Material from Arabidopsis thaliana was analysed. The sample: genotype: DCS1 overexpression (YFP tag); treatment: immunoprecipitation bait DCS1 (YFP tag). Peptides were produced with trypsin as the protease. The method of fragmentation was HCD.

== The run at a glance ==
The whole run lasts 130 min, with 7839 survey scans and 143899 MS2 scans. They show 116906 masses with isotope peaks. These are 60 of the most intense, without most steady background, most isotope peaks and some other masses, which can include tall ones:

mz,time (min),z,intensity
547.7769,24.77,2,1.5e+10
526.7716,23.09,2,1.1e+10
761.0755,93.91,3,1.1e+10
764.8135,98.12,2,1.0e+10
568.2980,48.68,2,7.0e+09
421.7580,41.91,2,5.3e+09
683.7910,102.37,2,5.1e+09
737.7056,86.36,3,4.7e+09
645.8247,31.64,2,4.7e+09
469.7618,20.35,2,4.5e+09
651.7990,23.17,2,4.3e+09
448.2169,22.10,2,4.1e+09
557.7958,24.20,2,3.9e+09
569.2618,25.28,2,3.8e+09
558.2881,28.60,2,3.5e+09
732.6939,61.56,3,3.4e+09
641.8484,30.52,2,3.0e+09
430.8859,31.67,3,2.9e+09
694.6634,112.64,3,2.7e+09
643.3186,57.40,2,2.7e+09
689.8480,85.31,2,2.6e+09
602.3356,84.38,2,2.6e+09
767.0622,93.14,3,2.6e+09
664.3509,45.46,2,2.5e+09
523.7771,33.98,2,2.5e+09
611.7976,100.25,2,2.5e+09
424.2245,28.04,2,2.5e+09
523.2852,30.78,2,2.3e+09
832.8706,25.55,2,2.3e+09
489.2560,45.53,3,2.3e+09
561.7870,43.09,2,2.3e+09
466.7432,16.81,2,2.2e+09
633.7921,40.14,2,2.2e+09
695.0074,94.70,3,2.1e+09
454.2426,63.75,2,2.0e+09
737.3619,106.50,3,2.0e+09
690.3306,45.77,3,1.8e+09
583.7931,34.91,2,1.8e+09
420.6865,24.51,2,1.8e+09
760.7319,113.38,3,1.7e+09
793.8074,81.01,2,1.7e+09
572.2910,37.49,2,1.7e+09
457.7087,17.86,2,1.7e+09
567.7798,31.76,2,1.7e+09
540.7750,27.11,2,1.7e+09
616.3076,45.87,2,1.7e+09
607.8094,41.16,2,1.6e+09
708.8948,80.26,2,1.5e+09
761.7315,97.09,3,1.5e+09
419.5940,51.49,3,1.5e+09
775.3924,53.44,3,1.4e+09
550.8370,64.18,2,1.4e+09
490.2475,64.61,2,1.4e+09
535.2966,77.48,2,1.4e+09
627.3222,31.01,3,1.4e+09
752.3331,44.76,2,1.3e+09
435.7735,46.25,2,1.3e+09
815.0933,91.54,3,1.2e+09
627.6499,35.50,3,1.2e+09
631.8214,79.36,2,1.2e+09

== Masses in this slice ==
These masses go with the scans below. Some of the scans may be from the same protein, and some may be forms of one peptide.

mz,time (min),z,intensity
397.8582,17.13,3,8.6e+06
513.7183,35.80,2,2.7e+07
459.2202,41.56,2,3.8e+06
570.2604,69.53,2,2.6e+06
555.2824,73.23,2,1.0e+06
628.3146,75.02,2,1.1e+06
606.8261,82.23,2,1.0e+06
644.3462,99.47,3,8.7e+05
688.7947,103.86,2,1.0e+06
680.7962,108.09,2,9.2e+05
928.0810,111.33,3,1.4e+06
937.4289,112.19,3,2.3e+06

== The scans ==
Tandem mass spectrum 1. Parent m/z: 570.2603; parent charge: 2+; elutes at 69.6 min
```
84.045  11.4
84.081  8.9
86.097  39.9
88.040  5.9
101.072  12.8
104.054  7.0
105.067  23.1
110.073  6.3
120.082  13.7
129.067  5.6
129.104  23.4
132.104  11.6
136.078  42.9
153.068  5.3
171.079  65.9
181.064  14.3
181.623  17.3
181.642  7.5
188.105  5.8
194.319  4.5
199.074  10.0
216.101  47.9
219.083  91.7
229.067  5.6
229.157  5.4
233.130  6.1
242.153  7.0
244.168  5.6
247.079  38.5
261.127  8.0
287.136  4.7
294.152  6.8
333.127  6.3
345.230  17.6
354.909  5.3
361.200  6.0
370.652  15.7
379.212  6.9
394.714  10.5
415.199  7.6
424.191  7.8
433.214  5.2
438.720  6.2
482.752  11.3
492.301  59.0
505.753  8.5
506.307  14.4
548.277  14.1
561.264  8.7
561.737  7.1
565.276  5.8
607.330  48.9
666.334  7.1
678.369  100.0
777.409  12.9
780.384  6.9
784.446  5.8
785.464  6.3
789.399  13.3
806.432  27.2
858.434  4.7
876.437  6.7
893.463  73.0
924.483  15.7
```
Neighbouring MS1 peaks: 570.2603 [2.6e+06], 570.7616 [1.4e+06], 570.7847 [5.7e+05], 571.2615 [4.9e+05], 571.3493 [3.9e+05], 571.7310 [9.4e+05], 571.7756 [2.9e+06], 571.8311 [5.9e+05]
Assigned peaks: y6 at 678.37; a2 at 219.08; y8 at 893.46; y4 at 492.30; y5 at 607.33; internal-SQ at 216.10; imm. L/I at 86.10; b2 at 247.08; y7 at 806.43; y3 at 345.23; imm. F at 120.08; y7-NH3 at 789.40; imm. Q at 101.07; y1 at 132.10; imm. Q-NH3 at 84.05; y7-H2O(2+) at 394.71; p-H2O(2+) at 561.26; imm. M at 104.05; y8-NH3 at 876.44; y8-NH3(2+) at 438.72; a1 at 88.04; internal-SQ-CO at 188.11; b2-H2O at 229.07
Best candidate: DMSQADFGRL (prob. 99%)
From: Adenosylhomocysteinase 1 (SAHH1, O23255) (or a close relative)

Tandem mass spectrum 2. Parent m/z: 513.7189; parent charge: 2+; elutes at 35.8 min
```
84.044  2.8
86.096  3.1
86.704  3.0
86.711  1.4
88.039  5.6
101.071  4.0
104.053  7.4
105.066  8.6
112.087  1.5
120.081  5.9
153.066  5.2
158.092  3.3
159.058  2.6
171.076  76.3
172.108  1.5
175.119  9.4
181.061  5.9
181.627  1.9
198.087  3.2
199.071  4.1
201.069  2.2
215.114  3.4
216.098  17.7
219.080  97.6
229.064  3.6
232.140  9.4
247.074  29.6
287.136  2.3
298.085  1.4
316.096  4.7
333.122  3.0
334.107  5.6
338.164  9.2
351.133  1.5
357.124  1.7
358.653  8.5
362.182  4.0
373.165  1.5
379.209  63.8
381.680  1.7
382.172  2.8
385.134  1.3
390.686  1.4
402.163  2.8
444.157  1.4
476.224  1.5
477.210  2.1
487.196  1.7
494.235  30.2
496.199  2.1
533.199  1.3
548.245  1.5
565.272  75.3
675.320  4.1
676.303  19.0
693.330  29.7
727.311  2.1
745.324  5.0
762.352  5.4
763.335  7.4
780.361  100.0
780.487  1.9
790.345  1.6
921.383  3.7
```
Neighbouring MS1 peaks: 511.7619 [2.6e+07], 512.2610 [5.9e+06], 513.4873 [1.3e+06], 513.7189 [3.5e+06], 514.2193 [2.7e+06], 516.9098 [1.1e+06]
Against scan 1, this peptide measures about 113.08 Da lighter. The peaks in common include that scan's b2. Shifted by that mass: that scan's y3 to 232.14 (y2 here), y4 to 379.21 (y3 here), y5 to 494.24 (y4 here), y6 to 565.27 (y5 here).
Assigned peaks: y7 at 780.36; a2 at 219.08; y5 at 565.27; y3 at 379.21; y4 at 494.24; y6 at 693.33; b2 at 247.07; y6-NH3 at 676.30; internal-SQ at 216.10; y2 at 232.14; y1 at 175.12; y6-H2O(2+) at 338.16; imm. M at 104.05; y7-NH3 at 763.34; imm. F at 120.08; b3 at 334.11; a1 at 88.04; y7-H2O at 762.35; b3-H2O at 316.10; y6-H2O at 675.32; imm. Q at 101.07; y3-NH3 at 362.18; b2-H2O at 229.06; y2-NH3 at 215.11; y1-NH3 at 158.09; internal-SQ-H2O at 198.09; internal-SQAD at 402.16; y7-NH3(2+) at 382.17; imm. Q-NH3 at 84.04; internal-SQA at 287.14; y4-NH3 at 477.21; y7-H2O(2+) at 381.68; y5-NH3 at 548.25; y4-H2O at 476.22; imm. R-NH3 at 112.09; y7(2+) at 390.69; b4-H2O at 444.16; b5 at 533.20
Best candidate: DMSQADFGR (prob. 99%)
From: Adenosylhomocysteinase 1 (SAHH1, O23255) (or a close relative)

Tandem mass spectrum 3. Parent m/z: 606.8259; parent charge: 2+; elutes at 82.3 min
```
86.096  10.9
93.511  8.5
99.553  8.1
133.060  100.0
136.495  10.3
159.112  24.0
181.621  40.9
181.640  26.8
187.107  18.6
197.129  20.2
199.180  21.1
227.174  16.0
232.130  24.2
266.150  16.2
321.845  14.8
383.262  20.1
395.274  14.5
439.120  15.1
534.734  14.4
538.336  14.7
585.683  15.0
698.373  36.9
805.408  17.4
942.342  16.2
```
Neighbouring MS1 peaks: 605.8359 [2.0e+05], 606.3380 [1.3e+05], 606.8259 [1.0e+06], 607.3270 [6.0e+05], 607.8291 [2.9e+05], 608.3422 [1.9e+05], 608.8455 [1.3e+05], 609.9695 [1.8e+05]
Assigned peaks: y1 at 133.06; b7 at 698.37; y2 at 232.13; internal-VS-CO at 159.11; a2 at 199.18; internal-PV at 197.13; b4 at 383.26; internal-VS at 187.11; b2 at 227.17; imm. L/I at 86.10
Best candidate: LLGVEGEPVSVN (prob. 90%)
From: Protoporphyrinogen oxidase 2, chloroplastic/mitochondrial (PPOX2, Q8S9J1)

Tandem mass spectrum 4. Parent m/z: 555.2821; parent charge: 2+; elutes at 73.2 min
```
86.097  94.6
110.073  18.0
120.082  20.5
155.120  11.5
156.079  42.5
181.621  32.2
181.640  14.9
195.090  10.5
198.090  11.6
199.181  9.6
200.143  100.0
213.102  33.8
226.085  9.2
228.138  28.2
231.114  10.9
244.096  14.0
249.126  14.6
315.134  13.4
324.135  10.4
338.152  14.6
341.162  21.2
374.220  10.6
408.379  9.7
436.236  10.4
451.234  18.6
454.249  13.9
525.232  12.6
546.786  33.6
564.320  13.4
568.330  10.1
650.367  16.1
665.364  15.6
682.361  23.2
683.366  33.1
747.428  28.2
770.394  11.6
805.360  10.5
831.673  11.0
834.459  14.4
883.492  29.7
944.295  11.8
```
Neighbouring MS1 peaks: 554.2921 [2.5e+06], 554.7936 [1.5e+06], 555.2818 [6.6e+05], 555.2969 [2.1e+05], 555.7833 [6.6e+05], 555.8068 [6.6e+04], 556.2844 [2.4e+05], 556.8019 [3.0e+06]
Assigned peaks: imm. L/I at 86.10; y1 at 156.08; y2 at 213.10; y6 at 682.36; y3 at 341.16; imm. H at 110.07; b2 at 244.10; y4 at 454.25; b3 at 315.13; b5-H2O at 525.23; y2-H2O at 195.09; y4-H2O at 436.24; y3-NH3 at 324.14; b2-H2O at 226.09
Best candidate: QDAIDLLQGH (prob. 99%)
From: Phosphoinositide phosphatase SAC7 (SAC7, Q9C5G5)

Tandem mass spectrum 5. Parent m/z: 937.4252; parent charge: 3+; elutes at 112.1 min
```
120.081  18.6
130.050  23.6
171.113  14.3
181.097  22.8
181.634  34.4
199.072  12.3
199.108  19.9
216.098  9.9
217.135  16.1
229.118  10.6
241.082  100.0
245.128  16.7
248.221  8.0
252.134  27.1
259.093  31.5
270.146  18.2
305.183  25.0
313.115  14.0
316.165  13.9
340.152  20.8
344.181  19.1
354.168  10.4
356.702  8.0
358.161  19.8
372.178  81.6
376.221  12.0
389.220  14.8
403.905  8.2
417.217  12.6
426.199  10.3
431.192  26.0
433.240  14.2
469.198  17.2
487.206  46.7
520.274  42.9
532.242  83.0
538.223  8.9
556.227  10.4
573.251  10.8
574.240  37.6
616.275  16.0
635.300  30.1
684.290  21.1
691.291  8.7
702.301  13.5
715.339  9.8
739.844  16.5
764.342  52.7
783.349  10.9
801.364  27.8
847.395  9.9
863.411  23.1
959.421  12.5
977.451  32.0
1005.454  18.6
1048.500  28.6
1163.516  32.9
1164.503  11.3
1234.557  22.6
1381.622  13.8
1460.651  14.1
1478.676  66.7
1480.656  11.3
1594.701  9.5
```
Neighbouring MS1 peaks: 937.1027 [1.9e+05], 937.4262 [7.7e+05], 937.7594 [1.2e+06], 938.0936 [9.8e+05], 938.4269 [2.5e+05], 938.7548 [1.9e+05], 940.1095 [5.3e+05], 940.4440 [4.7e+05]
Assigned peaks: b2-H2O at 241.08; internal-PTAFD at 532.24; b3 at 372.18; y15 at 1478.68; y8 at 764.34; b4 at 487.21; y6 at 520.27; b5 at 574.24; y12 at 1163.52; y10 at 977.45; b2 at 259.09; y7 at 635.30; y11 at 1048.50; b7 at 801.36; internal-PTA-H2O at 252.13; internal-AFDP at 431.19; y3 at 305.18; b1 at 130.05; y9 at 863.41; internal-PT-H2O at 181.10; y13 at 1234.56; b6-H2O at 684.29; internal-ELD-H2O at 340.15; internal-PT at 199.11; internal-ELD at 358.16; a3 at 344.18; imm. F at 120.08; y20(2+) at 1005.45; internal-PTA at 270.15; b4-H2O at 469.20; internal-PF at 245.13; y15(2+) at 739.84; internal-PF-CO at 217.14; internal-PFADAN at 616.28; internal-PT-CO at 171.11; y5 at 433.24; y15-H2O at 1460.65; internal-PFA at 316.17; y14 at 1381.62; b6 at 702.30; internal-PTAF at 417.22; y4 at 376.22; b7-H2O at 783.35; y12-H2O(2+) at 573.25; internal-LD at 229.12; b3-H2O at 354.17; b5-H2O at 556.23; internal-SQ at 216.10
Best candidate: [+42.0106]-SELDSQVPTAFDPFADANVEDSGAGTK (prob. 99%)
From: a variant or close relative of Protein translation factor SUI1 homolog 1 (At4g27130, P41568)

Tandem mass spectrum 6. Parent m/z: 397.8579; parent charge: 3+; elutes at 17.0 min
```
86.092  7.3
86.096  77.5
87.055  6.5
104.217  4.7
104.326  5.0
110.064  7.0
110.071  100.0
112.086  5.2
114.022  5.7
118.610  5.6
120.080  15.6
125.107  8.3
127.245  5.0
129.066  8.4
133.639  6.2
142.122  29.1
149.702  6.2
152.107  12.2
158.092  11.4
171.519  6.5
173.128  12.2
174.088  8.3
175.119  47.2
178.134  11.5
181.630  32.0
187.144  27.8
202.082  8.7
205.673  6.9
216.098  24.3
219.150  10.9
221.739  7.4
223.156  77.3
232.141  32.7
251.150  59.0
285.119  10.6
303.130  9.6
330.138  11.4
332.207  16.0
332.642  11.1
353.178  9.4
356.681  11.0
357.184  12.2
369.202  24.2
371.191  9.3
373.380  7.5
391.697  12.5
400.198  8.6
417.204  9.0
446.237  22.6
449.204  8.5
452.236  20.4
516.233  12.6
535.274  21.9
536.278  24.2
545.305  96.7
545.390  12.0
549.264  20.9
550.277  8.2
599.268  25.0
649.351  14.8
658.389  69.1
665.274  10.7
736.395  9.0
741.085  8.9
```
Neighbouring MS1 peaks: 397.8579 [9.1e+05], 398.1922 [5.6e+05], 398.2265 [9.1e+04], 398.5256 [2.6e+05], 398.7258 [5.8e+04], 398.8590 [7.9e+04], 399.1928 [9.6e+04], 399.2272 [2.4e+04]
Assigned peaks: none
Best candidate: no peptide assigned

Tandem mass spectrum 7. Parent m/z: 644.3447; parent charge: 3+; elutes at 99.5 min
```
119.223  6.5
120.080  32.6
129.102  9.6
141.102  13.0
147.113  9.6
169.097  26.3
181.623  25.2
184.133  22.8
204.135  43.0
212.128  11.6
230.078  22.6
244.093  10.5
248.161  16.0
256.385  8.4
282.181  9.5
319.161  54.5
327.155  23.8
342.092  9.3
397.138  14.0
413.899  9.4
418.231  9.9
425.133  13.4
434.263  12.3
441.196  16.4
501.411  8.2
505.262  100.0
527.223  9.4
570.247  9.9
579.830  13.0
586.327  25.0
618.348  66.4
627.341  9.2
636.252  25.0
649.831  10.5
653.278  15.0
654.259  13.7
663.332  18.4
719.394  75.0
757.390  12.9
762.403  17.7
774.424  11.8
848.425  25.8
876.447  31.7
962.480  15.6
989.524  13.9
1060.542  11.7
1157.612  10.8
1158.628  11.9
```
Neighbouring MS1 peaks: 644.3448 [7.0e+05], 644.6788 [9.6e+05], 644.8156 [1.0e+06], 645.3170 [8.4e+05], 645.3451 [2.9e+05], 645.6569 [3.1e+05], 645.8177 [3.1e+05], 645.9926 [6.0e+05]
Assigned peaks: imm. F at 120.08; y8 at 876.45; y6 at 663.33; y7 at 762.40; y2 at 248.16; y9 at 989.52; b7-NH3 at 757.39; y4 at 434.26; b7 at 774.42; y10 at 1060.54; y11 at 1157.61; y1-H2O at 129.10; y1 at 147.11; internal-PAI at 282.18; b6 at 627.34
Best candidate: QNGTLLFPAINVNDSVTK (prob. 99%)
From: Adenosylhomocysteinase 1 (SAHH1, O23255)

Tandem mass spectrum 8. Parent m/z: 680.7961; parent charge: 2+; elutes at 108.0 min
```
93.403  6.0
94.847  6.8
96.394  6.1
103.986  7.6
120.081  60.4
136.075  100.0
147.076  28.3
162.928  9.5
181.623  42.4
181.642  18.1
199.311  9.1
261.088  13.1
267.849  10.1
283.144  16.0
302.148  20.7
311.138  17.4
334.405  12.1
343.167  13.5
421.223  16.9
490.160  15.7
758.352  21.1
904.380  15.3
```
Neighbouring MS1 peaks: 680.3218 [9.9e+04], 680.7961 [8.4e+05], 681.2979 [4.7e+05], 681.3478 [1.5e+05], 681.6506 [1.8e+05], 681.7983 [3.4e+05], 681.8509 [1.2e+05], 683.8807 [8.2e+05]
Assigned peaks: imm. Y at 136.08; imm. F at 120.08; y2 at 147.08; y7 at 758.35; internal-PGF at 302.15; internal-FY at 311.14; internal-FY-CO at 283.14; b4 at 490.16; b8 at 904.38; b2 at 261.09
Best candidate: MENDLPGFFYAG (prob. 90%)
From: Protoporphyrinogen oxidase 2, chloroplastic/mitochondrial (PPOX2, Q8S9J1)

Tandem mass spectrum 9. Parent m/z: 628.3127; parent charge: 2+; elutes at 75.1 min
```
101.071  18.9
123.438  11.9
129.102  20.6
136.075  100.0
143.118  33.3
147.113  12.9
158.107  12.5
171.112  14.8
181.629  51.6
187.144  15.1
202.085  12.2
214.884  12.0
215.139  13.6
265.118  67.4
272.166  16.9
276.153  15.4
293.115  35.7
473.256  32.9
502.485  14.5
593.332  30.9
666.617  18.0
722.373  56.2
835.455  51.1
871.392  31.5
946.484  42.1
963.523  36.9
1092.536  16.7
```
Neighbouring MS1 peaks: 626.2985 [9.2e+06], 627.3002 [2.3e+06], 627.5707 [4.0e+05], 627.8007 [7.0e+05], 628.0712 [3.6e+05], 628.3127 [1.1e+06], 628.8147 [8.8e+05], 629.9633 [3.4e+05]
Assigned peaks: imm. Y at 136.08; a2 at 265.12; y6 at 722.37; y7 at 835.46; y8-NH3 at 946.48; y8 at 963.52; b2 at 293.12; y8-H2O(2+) at 473.26; y5 at 593.33; y1-H2O at 129.10; imm. Q at 101.07; y9 at 1092.54; y2 at 276.15; y1 at 147.11
Best candidate: YEQIEGFLEK (prob. 99%)
From: Phosphoinositide phosphatase SAC7 (SAC7, Q9C5G5)

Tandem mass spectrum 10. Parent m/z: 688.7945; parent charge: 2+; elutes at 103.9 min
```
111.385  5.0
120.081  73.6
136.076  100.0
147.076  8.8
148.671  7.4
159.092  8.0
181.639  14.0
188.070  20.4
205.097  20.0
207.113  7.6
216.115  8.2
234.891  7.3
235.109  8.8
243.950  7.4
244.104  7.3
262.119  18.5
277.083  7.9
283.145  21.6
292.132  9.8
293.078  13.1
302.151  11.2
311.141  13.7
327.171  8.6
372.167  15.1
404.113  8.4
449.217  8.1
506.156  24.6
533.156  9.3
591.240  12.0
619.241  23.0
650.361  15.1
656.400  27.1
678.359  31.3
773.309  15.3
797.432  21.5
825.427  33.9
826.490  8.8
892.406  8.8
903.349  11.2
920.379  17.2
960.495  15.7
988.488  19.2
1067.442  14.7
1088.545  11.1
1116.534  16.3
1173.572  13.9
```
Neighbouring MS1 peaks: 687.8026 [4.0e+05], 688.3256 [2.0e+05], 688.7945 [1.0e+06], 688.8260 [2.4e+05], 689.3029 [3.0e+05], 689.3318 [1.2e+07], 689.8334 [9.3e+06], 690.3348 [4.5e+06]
Against scan 8, the neutral mass is about 16.00 Da heavier. Shared peaks include scan 8's y2. Moved by the same mass: scan 8's b2 to 277.08, b4 to 506.16, b8 to 920.38.
Assigned peaks: imm. Y at 136.08; imm. F at 120.08; b4 at 506.16; b5 at 619.24; b8 at 920.38; b7 at 773.31; b9 at 1067.44; a5 at 591.24; internal-PGF at 302.15; b8-NH3 at 903.35; y2 at 147.08; internal-PGFF at 449.22; b2 at 277.08
Best candidate: M[+15.9949]ENDLPGFFYAG (prob. 99%)
From: Protoporphyrinogen oxidase 2, chloroplastic/mitochondrial (PPOX2, Q8S9J1)

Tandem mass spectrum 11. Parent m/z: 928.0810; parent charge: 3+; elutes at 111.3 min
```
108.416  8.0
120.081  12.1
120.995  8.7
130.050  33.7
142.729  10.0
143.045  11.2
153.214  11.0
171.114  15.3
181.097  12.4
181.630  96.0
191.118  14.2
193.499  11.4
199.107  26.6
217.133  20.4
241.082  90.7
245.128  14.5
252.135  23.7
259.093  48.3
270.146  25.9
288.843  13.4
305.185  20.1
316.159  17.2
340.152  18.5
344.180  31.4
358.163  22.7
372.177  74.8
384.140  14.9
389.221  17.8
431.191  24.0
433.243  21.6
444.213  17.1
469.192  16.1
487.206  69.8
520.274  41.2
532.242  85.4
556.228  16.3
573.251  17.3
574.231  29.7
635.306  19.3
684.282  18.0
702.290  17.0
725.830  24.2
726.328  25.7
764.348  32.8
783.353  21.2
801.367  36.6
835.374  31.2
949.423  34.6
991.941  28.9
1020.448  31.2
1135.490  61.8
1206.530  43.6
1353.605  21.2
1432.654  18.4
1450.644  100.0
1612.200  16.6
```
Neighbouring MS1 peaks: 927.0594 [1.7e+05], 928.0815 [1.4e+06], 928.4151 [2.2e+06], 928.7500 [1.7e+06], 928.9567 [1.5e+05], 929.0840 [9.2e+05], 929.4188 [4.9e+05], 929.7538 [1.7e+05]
Assigned peaks: y15 at 1450.64; b2-H2O at 241.08; internal-PTAFD at 532.24; b3 at 372.18; b4 at 487.21; y12 at 1135.49; b2 at 259.09; y13 at 1206.53; y6 at 520.27; b7 at 801.37; y10 at 949.42; b1 at 130.05; y8 at 764.35; a3 at 344.18; y11 at 1020.45; y9 at 835.37; b5 at 574.23; internal-PT at 199.11; internal-PTA at 270.15; y15(2+) iso1 at 726.33; y15(2+) at 725.83; internal-AFDP at 431.19; internal-PTA-H2O at 252.14; internal-ELD at 358.16; y5 at 433.24; y16(2+) at 783.35; y14 at 1353.61; internal-PF-CO at 217.13; y3 at 305.19; y7 at 635.31; internal-ELD-H2O at 340.15; y15-H2O at 1432.65; b6-H2O at 684.28; internal-LDSQ at 444.21; b6 at 702.29; b5-H2O at 556.23; b4-H2O at 469.19; internal-PT-CO at 171.11; internal-PF at 245.13; internal-PT-H2O at 181.10; imm. F at 120.08
Best candidate: [+42.0106]-SELDSQVPTAFDPFADANAEDSGAGTK (prob. 99%)
From: Protein translation factor SUI1 homolog 1 (At4g27130, P41568)

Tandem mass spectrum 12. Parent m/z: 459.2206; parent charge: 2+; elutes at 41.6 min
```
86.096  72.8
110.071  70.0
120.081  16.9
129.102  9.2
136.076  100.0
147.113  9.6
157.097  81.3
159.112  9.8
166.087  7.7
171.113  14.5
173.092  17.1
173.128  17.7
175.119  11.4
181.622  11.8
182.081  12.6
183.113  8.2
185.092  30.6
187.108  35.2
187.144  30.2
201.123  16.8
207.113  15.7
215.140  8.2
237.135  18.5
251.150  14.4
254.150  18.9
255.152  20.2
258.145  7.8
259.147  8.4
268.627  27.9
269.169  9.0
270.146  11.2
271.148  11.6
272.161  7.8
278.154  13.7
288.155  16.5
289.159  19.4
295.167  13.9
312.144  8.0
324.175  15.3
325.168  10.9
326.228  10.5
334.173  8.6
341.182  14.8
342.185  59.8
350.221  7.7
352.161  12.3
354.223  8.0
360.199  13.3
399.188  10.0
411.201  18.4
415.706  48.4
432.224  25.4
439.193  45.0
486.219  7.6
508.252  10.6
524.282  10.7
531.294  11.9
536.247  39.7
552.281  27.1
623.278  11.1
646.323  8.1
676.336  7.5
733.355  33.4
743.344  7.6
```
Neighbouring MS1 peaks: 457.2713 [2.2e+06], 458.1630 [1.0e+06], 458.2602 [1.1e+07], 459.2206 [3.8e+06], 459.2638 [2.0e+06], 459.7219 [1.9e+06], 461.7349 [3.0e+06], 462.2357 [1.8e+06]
Assigned peaks: imm. Y at 136.08; a2 at 157.10; imm. L/I at 86.10; imm. H at 110.07; y7(2+) at 415.71; internal-SDVH at 439.19; internal-PSDVH at 536.25; y6 at 733.36; b2 at 185.09; y3 at 432.22; internal-VH at 237.14; internal-HL at 251.15; y2 at 295.17; y1 at 182.08; internal-DVH at 352.16; y4 at 531.29; b6 at 623.28; internal-PSDV at 399.19; y5 at 646.32; b6(2+) at 312.14; internal-VHL at 350.22; b5 at 486.22
Best candidate: SPSDVHLY (prob. 99%)
From: Protoporphyrinogen oxidase 2, chloroplastic/mitochondrial (PPOX2, Q8S9J1)

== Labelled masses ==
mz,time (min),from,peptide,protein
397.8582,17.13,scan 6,unassigned,-
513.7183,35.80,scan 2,DMSQADFGR,SAHH1 (or a close relative)
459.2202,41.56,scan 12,SPSDVHLY,PPOX2
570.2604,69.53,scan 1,DMSQADFGRL,SAHH1 (or a close relative)
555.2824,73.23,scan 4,QDAIDLLQGH,SAC7
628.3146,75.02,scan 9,YEQIEGFLEK,SAC7
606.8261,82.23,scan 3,LLGVEGEPVSVN,PPOX2
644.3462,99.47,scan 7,QNGTLLFPAINVNDSVTK,SAHH1
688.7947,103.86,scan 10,M[+15.9949]ENDLPGFFYAG,PPOX2
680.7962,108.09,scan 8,MENDLPGFFYAG,PPOX2
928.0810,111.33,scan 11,[+42.0106]-SELDSQVPTAFDPFADANAEDSGAGTK,At4g27130
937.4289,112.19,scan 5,[+42.0106]-SELDSQVPTAFDPFADANVEDSGAGTK,a variant or close relative of At4g27130

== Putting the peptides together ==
- Scans 1, 2 and 7: 3 peptides of Adenosylhomocysteinase 1 (SAHH1, O23255). These scans cover residues 18-27 and 218-235 of its 485 residues. 2 of the peptides could also come from a close relative.
- Scans 3, 8, 10 and 12: 3 peptides of Protoporphyrinogen oxidase 2, chloroplastic/mitochondrial (PPOX2, Q8S9J1). These scans cover residues 384-391, 422-433 and 458-469 of its 508 residues.
- Scans 4 and 9: 2 peptides of Phosphoinositide phosphatase SAC7 (SAC7, Q9C5G5). These scans cover residues 363-372 and 499-508 of its 597 residues.
- Scans 5 and 11: 2 peptides of Protein translation factor SUI1 homolog 1 (At4g27130, P41568) or of its close relatives.